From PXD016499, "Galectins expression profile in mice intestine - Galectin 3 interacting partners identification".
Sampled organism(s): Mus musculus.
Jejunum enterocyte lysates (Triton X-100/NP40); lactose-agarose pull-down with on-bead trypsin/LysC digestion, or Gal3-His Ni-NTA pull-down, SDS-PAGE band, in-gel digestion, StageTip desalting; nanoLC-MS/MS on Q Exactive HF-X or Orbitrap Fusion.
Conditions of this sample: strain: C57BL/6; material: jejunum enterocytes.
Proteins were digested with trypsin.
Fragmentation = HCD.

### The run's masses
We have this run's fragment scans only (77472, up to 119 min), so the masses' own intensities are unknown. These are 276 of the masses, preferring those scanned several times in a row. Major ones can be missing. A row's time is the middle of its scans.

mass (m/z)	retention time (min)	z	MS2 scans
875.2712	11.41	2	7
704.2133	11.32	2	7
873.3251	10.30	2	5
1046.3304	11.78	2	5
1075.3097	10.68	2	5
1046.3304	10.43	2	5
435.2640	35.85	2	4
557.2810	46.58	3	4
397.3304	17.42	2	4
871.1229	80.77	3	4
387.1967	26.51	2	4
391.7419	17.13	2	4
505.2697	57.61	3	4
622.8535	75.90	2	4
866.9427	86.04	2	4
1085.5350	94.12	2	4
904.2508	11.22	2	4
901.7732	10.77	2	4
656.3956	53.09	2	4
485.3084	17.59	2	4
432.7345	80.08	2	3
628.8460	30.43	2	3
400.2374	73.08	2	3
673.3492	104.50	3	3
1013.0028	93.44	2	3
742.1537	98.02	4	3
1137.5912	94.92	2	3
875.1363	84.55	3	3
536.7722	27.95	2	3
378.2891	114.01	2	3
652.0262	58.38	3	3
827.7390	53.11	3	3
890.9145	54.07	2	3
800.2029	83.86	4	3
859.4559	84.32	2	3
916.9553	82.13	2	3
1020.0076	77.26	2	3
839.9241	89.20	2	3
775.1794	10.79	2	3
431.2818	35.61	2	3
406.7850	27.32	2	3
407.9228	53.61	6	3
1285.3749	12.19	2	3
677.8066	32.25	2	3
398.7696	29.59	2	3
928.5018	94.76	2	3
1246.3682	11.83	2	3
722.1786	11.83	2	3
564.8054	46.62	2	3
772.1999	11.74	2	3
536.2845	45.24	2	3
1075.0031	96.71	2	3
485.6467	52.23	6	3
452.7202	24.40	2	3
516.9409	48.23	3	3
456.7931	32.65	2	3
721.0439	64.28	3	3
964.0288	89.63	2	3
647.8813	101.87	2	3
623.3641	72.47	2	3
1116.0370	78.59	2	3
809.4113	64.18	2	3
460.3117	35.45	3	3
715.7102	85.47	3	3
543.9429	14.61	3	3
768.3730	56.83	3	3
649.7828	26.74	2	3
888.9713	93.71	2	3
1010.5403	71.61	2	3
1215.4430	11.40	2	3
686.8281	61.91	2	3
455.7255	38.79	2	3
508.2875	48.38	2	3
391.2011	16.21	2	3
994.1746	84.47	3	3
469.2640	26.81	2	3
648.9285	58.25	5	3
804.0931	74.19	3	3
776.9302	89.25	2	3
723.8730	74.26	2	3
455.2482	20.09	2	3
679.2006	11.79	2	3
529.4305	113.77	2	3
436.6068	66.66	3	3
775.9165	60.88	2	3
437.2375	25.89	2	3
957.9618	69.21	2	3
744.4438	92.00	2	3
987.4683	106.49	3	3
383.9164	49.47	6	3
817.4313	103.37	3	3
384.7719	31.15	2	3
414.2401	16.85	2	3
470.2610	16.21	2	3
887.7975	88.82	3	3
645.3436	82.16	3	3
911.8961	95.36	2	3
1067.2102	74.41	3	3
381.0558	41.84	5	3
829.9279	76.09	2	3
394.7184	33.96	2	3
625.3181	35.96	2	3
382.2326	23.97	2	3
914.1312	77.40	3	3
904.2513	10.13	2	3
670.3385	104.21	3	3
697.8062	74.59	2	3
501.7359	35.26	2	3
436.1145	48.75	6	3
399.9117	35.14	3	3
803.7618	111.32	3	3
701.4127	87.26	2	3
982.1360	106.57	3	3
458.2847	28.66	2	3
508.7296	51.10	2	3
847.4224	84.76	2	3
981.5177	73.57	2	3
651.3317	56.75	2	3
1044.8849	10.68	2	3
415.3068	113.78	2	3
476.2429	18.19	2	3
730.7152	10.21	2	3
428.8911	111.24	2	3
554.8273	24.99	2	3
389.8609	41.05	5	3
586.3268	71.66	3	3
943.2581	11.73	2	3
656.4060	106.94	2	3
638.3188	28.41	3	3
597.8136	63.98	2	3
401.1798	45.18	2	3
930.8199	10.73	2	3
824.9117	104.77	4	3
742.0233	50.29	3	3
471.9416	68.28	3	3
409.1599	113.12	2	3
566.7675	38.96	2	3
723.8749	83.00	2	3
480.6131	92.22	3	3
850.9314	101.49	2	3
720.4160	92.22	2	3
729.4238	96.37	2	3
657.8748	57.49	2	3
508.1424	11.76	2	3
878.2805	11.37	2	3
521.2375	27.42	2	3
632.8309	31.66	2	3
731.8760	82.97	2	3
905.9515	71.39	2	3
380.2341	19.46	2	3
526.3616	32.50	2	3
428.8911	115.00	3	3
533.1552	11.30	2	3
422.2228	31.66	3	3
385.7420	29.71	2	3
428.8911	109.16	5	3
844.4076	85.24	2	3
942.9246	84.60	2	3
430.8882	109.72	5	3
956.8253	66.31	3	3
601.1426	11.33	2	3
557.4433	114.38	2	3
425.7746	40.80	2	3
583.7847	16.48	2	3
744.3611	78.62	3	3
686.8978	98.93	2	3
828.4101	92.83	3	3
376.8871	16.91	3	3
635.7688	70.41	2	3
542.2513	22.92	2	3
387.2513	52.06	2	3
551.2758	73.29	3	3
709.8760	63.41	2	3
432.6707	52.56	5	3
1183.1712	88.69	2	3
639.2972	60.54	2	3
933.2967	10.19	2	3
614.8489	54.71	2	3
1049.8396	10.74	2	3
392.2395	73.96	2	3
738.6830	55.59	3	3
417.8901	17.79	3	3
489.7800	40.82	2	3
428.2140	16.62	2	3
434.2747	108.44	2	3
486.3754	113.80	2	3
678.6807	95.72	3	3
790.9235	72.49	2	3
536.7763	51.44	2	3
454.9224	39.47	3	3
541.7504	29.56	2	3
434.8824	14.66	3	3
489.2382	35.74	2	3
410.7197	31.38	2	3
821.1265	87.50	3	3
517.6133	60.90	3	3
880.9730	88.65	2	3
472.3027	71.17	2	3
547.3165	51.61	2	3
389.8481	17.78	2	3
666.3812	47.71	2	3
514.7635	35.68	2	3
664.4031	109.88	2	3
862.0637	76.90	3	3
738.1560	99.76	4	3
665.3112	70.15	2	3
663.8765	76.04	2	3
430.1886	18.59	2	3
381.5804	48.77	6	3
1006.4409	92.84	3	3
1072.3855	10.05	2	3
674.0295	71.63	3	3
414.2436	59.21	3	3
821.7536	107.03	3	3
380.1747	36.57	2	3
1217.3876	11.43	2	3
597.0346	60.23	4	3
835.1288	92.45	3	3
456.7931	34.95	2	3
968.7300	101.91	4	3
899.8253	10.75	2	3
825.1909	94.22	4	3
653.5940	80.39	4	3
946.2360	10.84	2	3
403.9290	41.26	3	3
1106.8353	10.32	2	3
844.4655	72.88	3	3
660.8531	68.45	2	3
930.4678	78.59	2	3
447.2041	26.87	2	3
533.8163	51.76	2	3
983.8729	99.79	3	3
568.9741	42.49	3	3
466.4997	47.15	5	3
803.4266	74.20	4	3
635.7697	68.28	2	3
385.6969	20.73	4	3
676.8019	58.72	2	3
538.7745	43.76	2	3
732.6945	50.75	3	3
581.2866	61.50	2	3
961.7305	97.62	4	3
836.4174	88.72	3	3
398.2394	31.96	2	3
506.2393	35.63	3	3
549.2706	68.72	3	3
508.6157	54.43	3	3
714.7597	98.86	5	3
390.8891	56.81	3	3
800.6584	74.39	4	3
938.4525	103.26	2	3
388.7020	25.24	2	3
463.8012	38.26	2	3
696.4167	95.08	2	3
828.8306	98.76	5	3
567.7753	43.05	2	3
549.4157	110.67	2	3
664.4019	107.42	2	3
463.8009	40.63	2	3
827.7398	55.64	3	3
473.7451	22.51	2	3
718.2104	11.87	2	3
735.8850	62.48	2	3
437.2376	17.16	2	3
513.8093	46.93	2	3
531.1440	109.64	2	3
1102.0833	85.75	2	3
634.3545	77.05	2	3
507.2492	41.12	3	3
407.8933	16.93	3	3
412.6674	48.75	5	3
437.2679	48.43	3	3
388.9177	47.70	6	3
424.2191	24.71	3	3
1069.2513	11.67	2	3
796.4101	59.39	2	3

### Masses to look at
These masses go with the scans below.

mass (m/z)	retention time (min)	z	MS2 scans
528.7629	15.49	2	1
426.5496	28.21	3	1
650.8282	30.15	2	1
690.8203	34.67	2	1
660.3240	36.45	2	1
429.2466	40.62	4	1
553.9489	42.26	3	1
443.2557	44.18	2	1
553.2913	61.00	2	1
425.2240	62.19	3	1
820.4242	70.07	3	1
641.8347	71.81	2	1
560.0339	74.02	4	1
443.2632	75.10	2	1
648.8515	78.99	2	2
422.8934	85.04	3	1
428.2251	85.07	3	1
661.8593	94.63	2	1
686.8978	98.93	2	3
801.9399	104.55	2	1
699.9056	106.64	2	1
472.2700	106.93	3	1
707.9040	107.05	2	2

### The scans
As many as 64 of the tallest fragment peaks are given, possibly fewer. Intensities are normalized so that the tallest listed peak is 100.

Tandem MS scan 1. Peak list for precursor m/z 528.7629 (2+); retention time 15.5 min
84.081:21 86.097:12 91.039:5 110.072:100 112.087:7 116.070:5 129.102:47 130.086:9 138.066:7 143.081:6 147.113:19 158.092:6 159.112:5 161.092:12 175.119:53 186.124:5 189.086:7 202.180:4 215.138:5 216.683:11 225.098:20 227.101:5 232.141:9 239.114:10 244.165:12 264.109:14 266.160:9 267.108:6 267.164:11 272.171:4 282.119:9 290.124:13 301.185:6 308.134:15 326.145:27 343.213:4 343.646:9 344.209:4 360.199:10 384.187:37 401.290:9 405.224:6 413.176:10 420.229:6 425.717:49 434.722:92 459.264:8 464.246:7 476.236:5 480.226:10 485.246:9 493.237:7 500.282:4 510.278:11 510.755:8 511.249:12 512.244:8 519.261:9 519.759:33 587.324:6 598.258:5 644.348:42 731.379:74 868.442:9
Labelled peaks:
y1: 175.119
y2: 232.141
y3: 360.199
y4: 459.264
y5: 587.324
y6: 644.348
y7: 731.379
y8: 868.442
y8++: 434.722
y9++: 485.246
b2: 189.086
b3: 326.145
b4: 413.176
b6: 598.258
y1-NH3: 158.092
y8-H2O++: 425.717
y9-H2O++: 476.236
b3-H2O: 308.134
a2: 161.092
parent-H2O++: 519.759
HS internal: 225.098
TH internal: 239.114
HSG-H2O internal: 264.109
HSG internal: 282.119
H immonium: 110.072
R-NH3 immonium: 112.087
Ranked matches: {"STHSGQVQGR": 0.99}

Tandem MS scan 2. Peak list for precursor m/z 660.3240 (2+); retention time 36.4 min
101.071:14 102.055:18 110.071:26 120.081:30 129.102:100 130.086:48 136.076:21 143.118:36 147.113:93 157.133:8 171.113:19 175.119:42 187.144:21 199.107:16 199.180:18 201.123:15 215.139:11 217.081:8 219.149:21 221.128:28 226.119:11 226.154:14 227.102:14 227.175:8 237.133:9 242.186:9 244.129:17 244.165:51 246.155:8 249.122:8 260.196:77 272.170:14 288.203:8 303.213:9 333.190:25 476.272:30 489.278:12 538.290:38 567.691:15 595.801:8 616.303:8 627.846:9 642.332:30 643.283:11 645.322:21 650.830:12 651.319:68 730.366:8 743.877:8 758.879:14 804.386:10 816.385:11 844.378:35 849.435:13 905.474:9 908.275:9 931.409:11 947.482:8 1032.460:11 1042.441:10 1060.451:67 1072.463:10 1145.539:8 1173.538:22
Labelled peaks:
y1: 147.113
y2: 260.196
y4: 476.272
y9++: 538.290
y10++: 595.801
b7: 844.378
b8: 931.409
b9: 1060.451
b10: 1173.538
y1-H2O: 129.102
y1-NH3: 130.086
y2-H2O: 242.186
b9-H2O: 1042.441
a1: 102.055
a2: 217.081
a7: 816.385
a9: 1032.460
a10: 1145.539
parent-H2O++: 651.319
Q immonium: 101.071
Ranked matches: {"[Acetyl]-SDQSRLDSELK": 0.85, "something else": 0.15}

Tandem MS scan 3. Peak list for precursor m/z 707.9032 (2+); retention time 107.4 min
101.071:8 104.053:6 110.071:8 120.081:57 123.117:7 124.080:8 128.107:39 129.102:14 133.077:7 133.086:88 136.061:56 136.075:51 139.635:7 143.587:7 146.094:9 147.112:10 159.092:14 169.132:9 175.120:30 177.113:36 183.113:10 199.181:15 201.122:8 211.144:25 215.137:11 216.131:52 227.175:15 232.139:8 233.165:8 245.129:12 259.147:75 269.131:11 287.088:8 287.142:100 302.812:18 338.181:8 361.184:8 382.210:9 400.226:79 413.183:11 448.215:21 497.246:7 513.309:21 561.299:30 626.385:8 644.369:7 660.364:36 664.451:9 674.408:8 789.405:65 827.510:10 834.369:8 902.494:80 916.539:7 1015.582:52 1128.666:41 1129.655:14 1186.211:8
Labelled peaks:
y1: 175.120
y3: 361.184
y4: 448.215
y5: 561.299
y6: 660.364
y7: 789.405
y8: 902.494
y9: 1015.582
y10: 1128.666
b2: 287.142
b3: 400.226
b4: 513.309
b5: 626.385
b2-H2O: 269.131
b3-H2O: 382.210
a1: 128.107
a2: 259.147
IS-H2O internal: 183.113
LL-CO internal: 199.181
IS internal: 201.122
LL internal: 227.175
ML internal: 245.129
M immonium: 104.053
Ranked matches: {"[Acetyl]-LMLLLEVISGER": 0.80, "something else": 0.20}

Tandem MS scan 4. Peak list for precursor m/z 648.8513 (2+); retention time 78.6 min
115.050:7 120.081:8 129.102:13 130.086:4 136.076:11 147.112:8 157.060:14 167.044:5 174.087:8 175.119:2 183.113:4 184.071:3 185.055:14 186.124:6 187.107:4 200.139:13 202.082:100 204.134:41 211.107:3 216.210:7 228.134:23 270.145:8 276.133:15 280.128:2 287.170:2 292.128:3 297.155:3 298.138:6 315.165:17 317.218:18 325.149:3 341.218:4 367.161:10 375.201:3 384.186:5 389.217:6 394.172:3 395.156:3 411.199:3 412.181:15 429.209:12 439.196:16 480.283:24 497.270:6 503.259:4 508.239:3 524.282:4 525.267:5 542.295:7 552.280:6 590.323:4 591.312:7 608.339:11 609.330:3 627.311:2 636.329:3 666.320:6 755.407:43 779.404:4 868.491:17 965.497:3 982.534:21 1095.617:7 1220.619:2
Labelled peaks:
y1: 147.112
y2: 204.134
y3: 317.218
y4: 480.283
y5: 608.339
y6: 755.407
y7: 868.491
y8: 982.534
y9: 1095.617
b2: 202.082
b3: 315.165
b4: 429.209
b5: 542.295
y1-H2O: 129.102
y1-NH3: 130.086
y2-H2O: 186.124
y2-NH3: 187.107
y5-NH3: 591.312
b2-H2O: 184.071
b2-NH3: 185.055
b3-H2O: 297.155
b3-NH3: 298.138
b4-H2O: 411.199
b4-NH3: 412.181
b5-H2O: 524.282
b5-NH3: 525.267
a2: 174.087
a3: 287.170
NL-CO internal: 200.139
NL internal: 228.134
FQ internal: 276.133
QY internal: 292.128
LNI internal: 341.218
NIF internal: 375.201
IFQ internal: 389.217
FQY internal: 439.196
NIFQ internal: 503.259
IFQY internal: 552.280
F immonium: 120.081
Y immonium: 136.076
Ranked matches: {"SNLNIFQYIGK": 0.99}

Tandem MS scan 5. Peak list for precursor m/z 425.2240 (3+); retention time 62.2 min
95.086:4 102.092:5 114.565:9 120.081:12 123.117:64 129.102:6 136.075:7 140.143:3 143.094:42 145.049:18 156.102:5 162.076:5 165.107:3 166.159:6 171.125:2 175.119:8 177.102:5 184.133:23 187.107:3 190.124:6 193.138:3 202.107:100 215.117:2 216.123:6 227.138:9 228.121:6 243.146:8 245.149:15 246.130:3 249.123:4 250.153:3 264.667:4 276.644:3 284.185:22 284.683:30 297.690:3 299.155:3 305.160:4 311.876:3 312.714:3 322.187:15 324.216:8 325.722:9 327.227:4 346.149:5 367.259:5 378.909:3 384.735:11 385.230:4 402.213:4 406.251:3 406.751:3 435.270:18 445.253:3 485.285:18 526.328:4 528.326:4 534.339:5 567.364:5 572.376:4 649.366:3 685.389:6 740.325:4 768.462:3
Labelled peaks:
y1: 175.119
y2: 322.187
y3: 435.270
y4: 534.339
y5: 649.366
b6: 740.325
y2-NH3: 305.160
F immonium: 120.081
Y immonium: 136.075
Ranked matches: {"FKDYADVLFR": 0.90}

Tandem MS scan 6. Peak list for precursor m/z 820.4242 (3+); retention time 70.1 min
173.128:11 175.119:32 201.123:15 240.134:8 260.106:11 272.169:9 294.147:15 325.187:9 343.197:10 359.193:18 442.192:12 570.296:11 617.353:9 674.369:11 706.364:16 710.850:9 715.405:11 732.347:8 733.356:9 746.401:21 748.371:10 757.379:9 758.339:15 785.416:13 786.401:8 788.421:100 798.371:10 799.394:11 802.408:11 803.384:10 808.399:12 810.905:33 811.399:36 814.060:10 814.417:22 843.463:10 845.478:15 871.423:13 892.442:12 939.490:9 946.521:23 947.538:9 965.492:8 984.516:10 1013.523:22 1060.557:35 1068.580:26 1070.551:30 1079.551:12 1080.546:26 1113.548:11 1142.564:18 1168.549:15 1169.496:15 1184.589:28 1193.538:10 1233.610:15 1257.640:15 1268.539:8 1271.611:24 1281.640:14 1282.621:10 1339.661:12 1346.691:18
Labelled peaks:
y1: 175.119
y5: 617.353
y6: 746.401
y7: 845.478
y8: 946.521
y9: 1060.557
b7: 785.416
b9: 1013.523
b10: 1142.564
b11: 1271.611
b13++: 757.379
b13-H2O++: 748.371
b14-NH3++: 799.394
parent-H2O+++: 814.417
Ranked matches: {"VSRLEAELDEEKNTVELLTDR": 0.99}

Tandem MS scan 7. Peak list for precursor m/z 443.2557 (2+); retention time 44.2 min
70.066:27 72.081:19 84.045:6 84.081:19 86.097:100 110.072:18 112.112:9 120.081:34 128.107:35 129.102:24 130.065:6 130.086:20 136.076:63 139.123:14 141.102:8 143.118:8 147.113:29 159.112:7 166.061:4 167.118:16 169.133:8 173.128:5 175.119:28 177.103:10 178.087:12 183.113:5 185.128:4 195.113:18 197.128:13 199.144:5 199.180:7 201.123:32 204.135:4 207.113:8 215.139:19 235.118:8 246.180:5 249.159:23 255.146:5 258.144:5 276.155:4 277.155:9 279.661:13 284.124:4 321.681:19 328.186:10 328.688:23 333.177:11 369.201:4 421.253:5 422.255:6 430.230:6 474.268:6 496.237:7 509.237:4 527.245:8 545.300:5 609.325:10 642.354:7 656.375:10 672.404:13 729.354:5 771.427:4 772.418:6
Labelled peaks:
y1: 147.113
y4: 430.230
b2: 201.123
b3: 258.144
b7: 642.354
y1-H2O: 129.102
y1-NH3: 130.086
b2-H2O: 183.113
a2: 173.128
P immonium: 70.066
V immonium: 72.081
K-NH3 immonium: 84.081
Ranked matches: {"TVGVVDAPK": 0.98}

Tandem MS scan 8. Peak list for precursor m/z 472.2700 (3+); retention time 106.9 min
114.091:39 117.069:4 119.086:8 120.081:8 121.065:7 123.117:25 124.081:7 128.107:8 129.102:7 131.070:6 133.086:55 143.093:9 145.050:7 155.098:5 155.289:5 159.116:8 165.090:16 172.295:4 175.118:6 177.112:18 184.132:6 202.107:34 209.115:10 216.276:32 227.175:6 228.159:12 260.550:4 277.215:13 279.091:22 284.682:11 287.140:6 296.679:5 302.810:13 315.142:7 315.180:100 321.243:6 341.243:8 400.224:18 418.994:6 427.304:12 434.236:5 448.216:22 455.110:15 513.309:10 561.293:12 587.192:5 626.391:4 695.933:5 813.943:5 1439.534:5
Labelled peaks:
y1: 175.118
y4: 448.216
y5: 561.293
b2: 287.140
b3: 400.224
b4: 513.309
b5: 626.391
Ranked matches: {"[Delta:H(2)C(2)]-LM[Oxidation]LLLEVISGER": 0.40, "something else": 0.60}

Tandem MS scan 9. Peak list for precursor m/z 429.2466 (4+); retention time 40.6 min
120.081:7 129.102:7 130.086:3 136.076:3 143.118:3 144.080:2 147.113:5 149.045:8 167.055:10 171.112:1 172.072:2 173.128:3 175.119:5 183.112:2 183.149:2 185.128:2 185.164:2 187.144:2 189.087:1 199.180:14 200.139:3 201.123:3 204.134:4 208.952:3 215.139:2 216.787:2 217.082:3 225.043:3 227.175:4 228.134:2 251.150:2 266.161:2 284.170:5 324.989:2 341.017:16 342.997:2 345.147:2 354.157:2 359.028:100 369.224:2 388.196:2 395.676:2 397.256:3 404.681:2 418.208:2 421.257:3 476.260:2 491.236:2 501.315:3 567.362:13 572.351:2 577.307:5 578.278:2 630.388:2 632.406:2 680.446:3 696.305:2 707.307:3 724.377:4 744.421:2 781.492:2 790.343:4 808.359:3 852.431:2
Labelled peaks:
y1: 147.113
y2: 284.170
y3: 397.256
y5: 567.362
y6: 680.446
y7: 781.492
b2: 227.175
y1-H2O: 129.102
y1-NH3: 130.086
y2-H2O: 266.161
a2: 199.180
Ranked matches: {"ILPAHGQSETIGILHK": 0.90}

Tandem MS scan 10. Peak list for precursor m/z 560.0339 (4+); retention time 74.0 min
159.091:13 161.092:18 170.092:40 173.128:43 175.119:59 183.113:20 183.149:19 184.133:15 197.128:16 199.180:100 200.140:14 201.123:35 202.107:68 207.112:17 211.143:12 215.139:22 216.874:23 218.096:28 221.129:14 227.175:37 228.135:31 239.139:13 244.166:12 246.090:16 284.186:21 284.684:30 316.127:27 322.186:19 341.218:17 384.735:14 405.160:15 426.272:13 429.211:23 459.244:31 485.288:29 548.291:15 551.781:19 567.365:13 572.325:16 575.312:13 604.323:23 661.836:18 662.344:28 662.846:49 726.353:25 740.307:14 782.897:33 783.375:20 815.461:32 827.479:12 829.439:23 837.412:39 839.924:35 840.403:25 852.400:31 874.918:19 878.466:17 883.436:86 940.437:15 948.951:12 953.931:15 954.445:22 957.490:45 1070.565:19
Labelled peaks:
y1: 175.119
y2: 322.186
y3: 459.244
y4: 572.325
y6: 829.439
y7: 957.490
y8: 1070.565
y9++: 604.323
y10++: 661.836
y11++: 726.353
y12++: 782.897
y13++: 839.924
y14++: 883.436
y15++: 948.951
b2: 227.175
b3: 341.218
y14-NH3++: 874.918
y15-NH3++: 940.437
a2: 199.180
y10++ 13C: 662.344
Ranked matches: {"LLNMSNLEDHIQQEIHFR": 0.99}

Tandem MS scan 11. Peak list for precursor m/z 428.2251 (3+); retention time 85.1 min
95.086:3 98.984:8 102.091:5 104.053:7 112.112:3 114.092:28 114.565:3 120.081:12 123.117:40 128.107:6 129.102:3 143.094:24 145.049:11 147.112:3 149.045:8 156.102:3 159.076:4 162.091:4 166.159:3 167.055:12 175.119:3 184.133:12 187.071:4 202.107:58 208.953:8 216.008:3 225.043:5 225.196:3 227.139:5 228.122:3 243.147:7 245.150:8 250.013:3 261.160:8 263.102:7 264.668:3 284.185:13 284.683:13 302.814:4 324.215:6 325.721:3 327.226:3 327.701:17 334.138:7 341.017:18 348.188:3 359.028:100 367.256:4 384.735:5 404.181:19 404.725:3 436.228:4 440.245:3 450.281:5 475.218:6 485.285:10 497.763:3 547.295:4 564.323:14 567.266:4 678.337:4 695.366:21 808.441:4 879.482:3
Labelled peaks:
y1: 147.112
y3: 450.281
y4: 564.323
y5: 695.366
y5++: 348.188
y6: 808.441
y6++: 404.725
y7: 879.482
y7++: 440.245
y8++: 497.763
b3: 404.181
b4: 475.218
y1-H2O: 129.102
y4-NH3: 547.295
y5-NH3: 678.337
a1: 114.092
a2: 261.160
FDA internal: 334.138
M immonium: 104.053
F immonium: 120.081
Ranked matches: {"[Acetyl]-VFDAIMNFRK": 0.90}

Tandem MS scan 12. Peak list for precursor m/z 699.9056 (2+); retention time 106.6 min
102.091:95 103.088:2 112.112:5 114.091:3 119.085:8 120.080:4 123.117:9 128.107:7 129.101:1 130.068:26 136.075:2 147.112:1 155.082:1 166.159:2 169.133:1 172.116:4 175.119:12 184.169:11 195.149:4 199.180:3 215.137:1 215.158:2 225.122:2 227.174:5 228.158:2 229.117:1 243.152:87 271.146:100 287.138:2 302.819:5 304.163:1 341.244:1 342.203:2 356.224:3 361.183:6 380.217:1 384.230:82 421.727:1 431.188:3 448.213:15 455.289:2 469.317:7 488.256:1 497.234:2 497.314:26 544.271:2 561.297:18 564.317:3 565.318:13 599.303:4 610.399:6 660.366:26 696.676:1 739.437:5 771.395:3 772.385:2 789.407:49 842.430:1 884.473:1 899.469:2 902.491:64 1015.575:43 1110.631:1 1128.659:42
Labelled peaks:
y1: 175.119
y2: 304.163
y3: 361.183
y4: 448.213
y5: 561.297
y6: 660.366
y7: 789.407
y8: 902.491
y9: 1015.575
y10: 1128.659
b2: 271.146
b3: 384.230
b4: 497.314
b5: 610.399
b6: 739.437
y4-NH3: 431.188
y5-NH3: 544.271
y7-H2O: 771.395
y7-NH3: 772.385
y8-H2O: 884.473
a1: 112.112
a2: 243.152
a4: 469.317
LL-CO internal: 199.180
LL internal: 227.174
EV internal: 229.117
LEV internal: 342.203
Ranked matches: {"[Delta:H(2)C(2)]-LMLLLEVISGER": 0.85, "something else": 0.15}

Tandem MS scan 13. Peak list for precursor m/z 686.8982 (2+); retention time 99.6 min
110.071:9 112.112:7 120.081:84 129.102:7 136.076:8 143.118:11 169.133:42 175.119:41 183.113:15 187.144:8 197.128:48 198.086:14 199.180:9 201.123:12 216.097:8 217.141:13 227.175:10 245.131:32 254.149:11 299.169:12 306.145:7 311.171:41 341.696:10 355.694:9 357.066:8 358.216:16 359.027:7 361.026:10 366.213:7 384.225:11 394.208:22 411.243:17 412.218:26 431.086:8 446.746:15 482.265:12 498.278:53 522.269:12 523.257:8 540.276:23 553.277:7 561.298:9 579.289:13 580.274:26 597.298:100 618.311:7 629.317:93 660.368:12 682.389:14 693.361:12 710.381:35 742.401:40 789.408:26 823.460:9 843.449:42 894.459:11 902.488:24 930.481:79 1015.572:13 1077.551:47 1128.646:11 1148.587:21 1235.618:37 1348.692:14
Against scan 12, this peptide measures about 26.01 Da lighter. The peaks in common include scan 12's y1, y5, y6, y7, y8, y9 and y10. Moved by the same mass: that scan's b2 to 245.131, b3 to 358.216.
Labelled peaks:
y1: 175.119
y5: 561.298
y6: 660.368
y7: 789.408
y8: 902.488
y9: 1015.572
y10: 1128.646
b2: 245.131
b3: 358.216
Ranked matches: {"LMLLLEVISGER": 0.90}

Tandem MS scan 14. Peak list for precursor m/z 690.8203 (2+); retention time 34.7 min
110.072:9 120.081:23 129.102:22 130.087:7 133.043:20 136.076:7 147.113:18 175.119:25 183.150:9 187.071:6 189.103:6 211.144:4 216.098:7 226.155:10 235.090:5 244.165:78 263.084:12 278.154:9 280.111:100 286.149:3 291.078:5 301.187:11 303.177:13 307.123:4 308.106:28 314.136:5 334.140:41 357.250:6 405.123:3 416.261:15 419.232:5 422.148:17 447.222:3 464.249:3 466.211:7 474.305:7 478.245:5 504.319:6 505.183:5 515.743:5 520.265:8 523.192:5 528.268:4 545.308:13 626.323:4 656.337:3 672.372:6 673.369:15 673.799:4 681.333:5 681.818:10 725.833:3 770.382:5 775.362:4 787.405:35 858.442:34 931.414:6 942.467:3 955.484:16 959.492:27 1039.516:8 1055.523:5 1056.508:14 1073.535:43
Labelled peaks:
y1: 175.119
y2: 303.177
y3: 416.261
y4: 545.308
y5: 673.369
y6: 787.405
y7: 858.442
y8: 959.492
y9: 1073.535
b2: 308.106
b3: 422.148
b4: 523.192
y2-NH3: 286.149
y5-NH3: 656.337
y6-NH3: 770.382
y8-NH3: 942.467
y9-H2O: 1055.523
y9-NH3: 1056.508
b3-NH3: 405.123
b4-H2O: 505.183
a1: 133.043
a2: 280.111
parent-H2O++: 681.818
NT internal: 216.098
F immonium: 120.081
Ranked matches: {"C[Carbamidomethyl]FNTANQELQR": 0.99}

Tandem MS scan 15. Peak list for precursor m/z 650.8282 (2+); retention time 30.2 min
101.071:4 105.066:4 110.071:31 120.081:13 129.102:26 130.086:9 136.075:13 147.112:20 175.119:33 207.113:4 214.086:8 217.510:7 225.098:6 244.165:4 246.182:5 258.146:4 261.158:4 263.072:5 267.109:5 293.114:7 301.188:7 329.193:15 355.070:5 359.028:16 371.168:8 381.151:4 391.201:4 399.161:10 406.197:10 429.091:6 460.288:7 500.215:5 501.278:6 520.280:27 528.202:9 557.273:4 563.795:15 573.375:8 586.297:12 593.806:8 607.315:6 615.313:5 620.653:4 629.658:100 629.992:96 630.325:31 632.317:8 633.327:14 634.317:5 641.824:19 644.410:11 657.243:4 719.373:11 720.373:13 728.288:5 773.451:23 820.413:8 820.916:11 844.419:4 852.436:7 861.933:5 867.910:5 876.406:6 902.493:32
Labelled peaks:
y1: 175.119
y4: 460.288
y5: 573.375
y6: 644.410
y7: 773.451
y8: 902.493
y9++: 520.280
y10++: 563.795
y11++: 607.315
b4: 399.161
b5: 528.202
b6: 657.243
b7: 728.288
b4-H2O: 381.151
a4: 371.168
parent-H2O++: 641.824
H immonium: 110.071
Ranked matches: {"SSSHEEAITALR": 0.99}

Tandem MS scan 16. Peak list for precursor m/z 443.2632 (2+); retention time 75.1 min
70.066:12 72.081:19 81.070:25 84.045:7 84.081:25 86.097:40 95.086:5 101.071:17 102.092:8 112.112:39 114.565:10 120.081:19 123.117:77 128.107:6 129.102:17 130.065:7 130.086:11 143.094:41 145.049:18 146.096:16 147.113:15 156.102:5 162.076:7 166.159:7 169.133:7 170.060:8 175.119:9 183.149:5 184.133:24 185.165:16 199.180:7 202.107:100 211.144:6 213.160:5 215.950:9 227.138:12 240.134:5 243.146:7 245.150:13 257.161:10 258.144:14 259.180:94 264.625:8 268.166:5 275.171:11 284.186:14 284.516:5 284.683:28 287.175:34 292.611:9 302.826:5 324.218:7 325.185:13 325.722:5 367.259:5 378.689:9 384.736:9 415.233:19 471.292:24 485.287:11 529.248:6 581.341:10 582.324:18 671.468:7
Labelled peaks:
y1: 147.113
y2: 275.171
y4: 471.292
b2: 287.175
b3: 415.233
y1-H2O: 129.102
y1-NH3: 130.086
y2-H2O: 257.161
y2-NH3: 258.144
y5-NH3: 582.324
a1: 146.096
a2: 259.180
QPV internal: 325.185
P immonium: 70.066
V immonium: 72.081
Q-NH3 immonium: 84.045
K-NH3 immonium: 84.081
L/I immonium: 86.097
Q immonium: 101.071
F immonium: 120.081
Ranked matches: {"[Delta:H(2)C(2)]-FLQPVQK": 0.80, "something else": 0.20}

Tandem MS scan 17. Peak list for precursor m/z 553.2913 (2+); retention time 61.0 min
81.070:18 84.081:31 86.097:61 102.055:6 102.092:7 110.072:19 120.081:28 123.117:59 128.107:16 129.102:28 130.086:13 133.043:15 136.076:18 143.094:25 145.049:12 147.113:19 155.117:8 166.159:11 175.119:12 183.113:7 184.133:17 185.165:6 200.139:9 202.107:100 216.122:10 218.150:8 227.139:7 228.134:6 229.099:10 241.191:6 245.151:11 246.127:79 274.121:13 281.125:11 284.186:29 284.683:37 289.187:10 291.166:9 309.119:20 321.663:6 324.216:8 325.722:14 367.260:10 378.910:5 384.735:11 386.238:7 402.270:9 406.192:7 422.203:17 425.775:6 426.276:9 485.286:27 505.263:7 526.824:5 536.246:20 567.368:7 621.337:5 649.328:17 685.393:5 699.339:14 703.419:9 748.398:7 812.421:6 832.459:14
Labelled peaks:
y1: 147.113
y2: 218.150
y3: 289.187
y4: 402.270
y7: 703.419
y8: 832.459
b2: 274.121
y1-H2O: 129.102
y1-NH3: 130.086
y2-H2O: 200.139
a1: 133.043
a2: 246.127
K-NH3 immonium: 84.081
L/I immonium: 86.097
E immonium: 102.055
Ranked matches: {"C[Carbamidomethyl]LEGMILAAK": 0.99}

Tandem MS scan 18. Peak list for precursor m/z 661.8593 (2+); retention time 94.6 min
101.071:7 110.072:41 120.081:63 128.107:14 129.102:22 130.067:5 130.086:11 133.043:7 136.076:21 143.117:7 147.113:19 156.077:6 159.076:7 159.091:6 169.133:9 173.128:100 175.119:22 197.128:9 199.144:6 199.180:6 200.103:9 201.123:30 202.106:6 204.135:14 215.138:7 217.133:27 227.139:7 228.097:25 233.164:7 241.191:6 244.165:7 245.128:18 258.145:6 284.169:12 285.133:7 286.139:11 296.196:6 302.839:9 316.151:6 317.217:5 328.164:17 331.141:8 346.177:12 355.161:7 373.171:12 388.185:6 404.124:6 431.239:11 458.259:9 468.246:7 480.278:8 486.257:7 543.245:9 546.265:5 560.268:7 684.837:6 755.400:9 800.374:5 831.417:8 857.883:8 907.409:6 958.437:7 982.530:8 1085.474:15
Against scan 4, this peptide measures about 26.02 Da heavier. Shared peaks include scan 4's y1, y2, y3, y4, y6 and y8. Shifted by that mass: that scan's b2 to 228.097.
Labelled peaks:
y1: 147.113
y2: 204.135
y3: 317.217
y4: 480.278
y6: 755.400
y8: 982.530
b2: 228.097
y1-H2O: 129.102
y1-NH3: 130.086
a2: 200.103
Q immonium: 101.071
F immonium: 120.081
Y immonium: 136.076
Ranked matches: {"[Delta:H(2)C(2)]-SNLNIFQYIGK": 0.85, "something else": 0.15}

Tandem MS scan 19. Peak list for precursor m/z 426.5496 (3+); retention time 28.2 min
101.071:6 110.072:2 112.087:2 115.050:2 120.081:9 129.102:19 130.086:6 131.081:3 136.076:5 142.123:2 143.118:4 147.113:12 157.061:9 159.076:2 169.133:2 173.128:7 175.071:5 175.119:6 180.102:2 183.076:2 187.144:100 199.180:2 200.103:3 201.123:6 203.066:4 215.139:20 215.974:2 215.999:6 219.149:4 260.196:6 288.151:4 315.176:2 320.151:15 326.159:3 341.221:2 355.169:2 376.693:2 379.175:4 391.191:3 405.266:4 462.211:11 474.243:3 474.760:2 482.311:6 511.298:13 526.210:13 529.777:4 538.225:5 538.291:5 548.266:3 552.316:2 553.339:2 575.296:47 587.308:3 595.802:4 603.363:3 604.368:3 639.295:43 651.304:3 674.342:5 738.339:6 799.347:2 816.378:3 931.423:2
Relative to scan 2, this peptide measures about 42.01 Da lighter. The peaks in common include that scan's y1, y2, y9++ and y10++.
Labelled peaks:
y1: 147.113
y2: 260.196
y9++: 538.291
y10++: 595.802
b2: 203.066
y1-H2O: 129.102
y1-NH3: 130.086
y9-NH3++: 529.777
a2: 175.071
Q immonium: 101.071
R-NH3 immonium: 112.087
Ranked matches: {"SDQSRLDSELK": 0.90}

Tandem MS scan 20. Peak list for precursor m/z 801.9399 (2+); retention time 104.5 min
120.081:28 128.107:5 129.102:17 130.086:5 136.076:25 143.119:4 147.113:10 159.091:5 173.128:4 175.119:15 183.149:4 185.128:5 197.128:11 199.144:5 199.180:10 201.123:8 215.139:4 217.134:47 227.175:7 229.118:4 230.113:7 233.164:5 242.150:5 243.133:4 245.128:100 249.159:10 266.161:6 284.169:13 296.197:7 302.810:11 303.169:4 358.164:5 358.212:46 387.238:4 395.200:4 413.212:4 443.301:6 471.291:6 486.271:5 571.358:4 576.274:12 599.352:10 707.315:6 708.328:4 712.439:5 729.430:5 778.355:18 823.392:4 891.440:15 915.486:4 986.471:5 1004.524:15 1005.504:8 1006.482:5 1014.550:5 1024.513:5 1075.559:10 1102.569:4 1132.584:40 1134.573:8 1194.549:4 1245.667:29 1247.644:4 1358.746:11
Labelled peaks:
y1: 147.113
y2: 284.169
y3: 413.212
y4: 576.274
y5: 707.315
y6: 778.355
y7: 891.440
y8: 1004.524
y9: 1075.559
y10: 1132.584
y11: 1245.667
y12: 1358.746
b2: 245.128
b3: 358.212
b4: 471.291
b6: 599.352
b7: 712.439
y1-H2O: 129.102
y1-NH3: 130.086
y2-H2O: 266.161
y3-H2O: 395.200
a2: 217.134
a4: 443.301
a6: 571.358
AL internal: 185.128
IL-CO internal: 199.180
IL internal: 227.175
LGA internal: 242.150
F immonium: 120.081
Y immonium: 136.076
Ranked matches: {"PFILGALIAMYEHK": 0.99}

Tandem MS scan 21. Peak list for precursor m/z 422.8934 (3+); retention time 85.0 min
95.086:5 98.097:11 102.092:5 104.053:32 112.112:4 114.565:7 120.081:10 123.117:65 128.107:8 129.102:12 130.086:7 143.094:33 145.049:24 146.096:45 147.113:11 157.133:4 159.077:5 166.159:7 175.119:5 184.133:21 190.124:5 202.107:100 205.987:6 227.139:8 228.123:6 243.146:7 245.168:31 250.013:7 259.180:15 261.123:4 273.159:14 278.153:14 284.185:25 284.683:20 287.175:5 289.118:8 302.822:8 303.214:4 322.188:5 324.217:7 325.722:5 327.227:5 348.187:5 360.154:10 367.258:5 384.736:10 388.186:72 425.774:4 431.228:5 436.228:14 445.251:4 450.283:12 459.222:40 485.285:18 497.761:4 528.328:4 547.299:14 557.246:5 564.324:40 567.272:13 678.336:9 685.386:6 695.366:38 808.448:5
Compared with scan 11, the neutral mass is about 16.00 Da lighter. The peaks in common include that scan's y1, y3, y4, y5, y5++, y6 and y8++. Moved by the same mass: scan 11's b3 to 388.186, b4 to 459.222.
Labelled peaks:
y1: 147.113
y2: 303.214
y3: 450.283
y4: 564.324
y5: 695.366
y5++: 348.187
y6: 808.448
y8++: 497.761
b2: 273.159
b3: 388.186
b4: 459.222
y1-H2O: 129.102
y1-NH3: 130.086
y4-NH3: 547.299
y5-NH3: 678.336
a1: 98.097
a2: 245.168
a4: 431.228
M immonium: 104.053
F immonium: 120.081
Ranked matches: {"[Delta:H(2)C(2)]-VFDAIMNFRK": 0.90}

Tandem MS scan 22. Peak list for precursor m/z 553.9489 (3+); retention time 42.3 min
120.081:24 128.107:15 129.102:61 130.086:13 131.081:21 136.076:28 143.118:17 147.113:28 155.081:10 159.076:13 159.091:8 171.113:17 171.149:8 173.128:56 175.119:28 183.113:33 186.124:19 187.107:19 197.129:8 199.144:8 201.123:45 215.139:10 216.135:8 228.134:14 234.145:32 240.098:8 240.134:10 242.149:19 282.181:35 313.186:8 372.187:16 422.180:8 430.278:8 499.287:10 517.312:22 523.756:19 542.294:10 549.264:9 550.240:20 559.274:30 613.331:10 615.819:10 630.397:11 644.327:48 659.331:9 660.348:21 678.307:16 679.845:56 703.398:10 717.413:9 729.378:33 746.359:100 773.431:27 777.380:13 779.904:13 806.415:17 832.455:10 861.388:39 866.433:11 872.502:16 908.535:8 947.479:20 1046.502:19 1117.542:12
Labelled peaks:
y1: 147.113
y2: 234.145
y4: 549.264
y5: 678.307
y6: 777.380
b4: 499.287
y1-H2O: 129.102
y1-NH3: 130.086
y2-H2O: 216.135
b2-H2O: 240.134
b7-NH3: 866.433
W immonium: 159.091
Ranked matches: {"KEQLQQQVEEWSK": 0.90}
Probable second peptide in the scan: VTVAGLAGKDPVQC[Carbamidomethyl]SR [z=3] - y1 175.119, b2 201.123, y3 422.180, y4 550.240, y6 746.359, y7 861.388, y9 1046.502, y10 1117.542

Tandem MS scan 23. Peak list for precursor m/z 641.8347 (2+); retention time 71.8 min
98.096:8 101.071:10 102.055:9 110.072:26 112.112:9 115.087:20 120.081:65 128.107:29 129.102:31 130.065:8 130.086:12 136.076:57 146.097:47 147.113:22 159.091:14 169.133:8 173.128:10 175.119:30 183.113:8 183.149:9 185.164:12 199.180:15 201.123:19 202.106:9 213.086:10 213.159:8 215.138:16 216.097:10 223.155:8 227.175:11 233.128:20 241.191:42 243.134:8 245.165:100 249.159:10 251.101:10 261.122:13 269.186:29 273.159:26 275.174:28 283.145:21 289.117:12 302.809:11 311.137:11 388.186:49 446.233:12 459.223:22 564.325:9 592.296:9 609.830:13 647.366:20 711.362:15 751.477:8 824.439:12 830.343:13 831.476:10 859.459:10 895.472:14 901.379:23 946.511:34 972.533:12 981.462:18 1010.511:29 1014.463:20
Against scan 21, this peptide measures about 16.00 Da heavier. Recurring here: scan 21's b2, b3, b4, y1 and y4. Shifted by that mass: that scan's y5 to 711.362, y6 to 824.439.
Labelled peaks:
y1: 147.113
y4: 564.325
y5: 711.362
y6: 824.439
y7: 895.472
y8: 1010.511
b2: 273.159
b3: 388.186
b4: 459.223
y1-H2O: 129.102
y1-NH3: 130.086
y5-CH4SO: 647.366
y8-CH4SO: 946.511
a1: 98.096
a2: 245.165
parent-CH4SO++: 609.830
F immonium: 120.081
Ranked matches: {"[Delta:H(2)C(2)]-VFDAIM[Oxidation]NFRK": 0.80, "something else": 0.20}

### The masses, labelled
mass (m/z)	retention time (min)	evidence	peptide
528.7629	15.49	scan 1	STHSGQVQGR
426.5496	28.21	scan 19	SDQSRLDSELK
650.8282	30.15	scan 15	SSSHEEAITALR
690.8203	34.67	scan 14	C[Carbamidomethyl]FNTANQELQR
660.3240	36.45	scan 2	[Acetyl]-SDQSRLDSELK
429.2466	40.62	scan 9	ILPAHGQSETIGILHK
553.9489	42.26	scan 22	KEQLQQQVEEWSK
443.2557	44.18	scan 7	TVGVVDAPK
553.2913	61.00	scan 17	C[Carbamidomethyl]LEGMILAAK
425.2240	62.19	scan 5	FKDYADVLFR
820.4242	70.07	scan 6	VSRLEAELDEEKNTVELLTDR
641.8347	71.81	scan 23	[Delta:H(2)C(2)]-VFDAIM[Oxidation]NFRK (uncertain)
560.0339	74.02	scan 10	LLNMSNLEDHIQQEIHFR
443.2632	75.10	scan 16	[Delta:H(2)C(2)]-FLQPVQK (uncertain)
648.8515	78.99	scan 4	SNLNIFQYIGK
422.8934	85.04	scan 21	[Delta:H(2)C(2)]-VFDAIMNFRK
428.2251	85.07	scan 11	[Acetyl]-VFDAIMNFRK
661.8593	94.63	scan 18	[Delta:H(2)C(2)]-SNLNIFQYIGK
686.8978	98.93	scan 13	LMLLLEVISGER
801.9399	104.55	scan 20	PFILGALIAMYEHK
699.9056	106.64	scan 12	[Delta:H(2)C(2)]-LMLLLEVISGER
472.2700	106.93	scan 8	[Delta:H(2)C(2)]-LM[Oxidation]LLLEVISGER (only a guess)
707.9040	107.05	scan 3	[Acetyl]-LMLLLEVISGER (uncertain)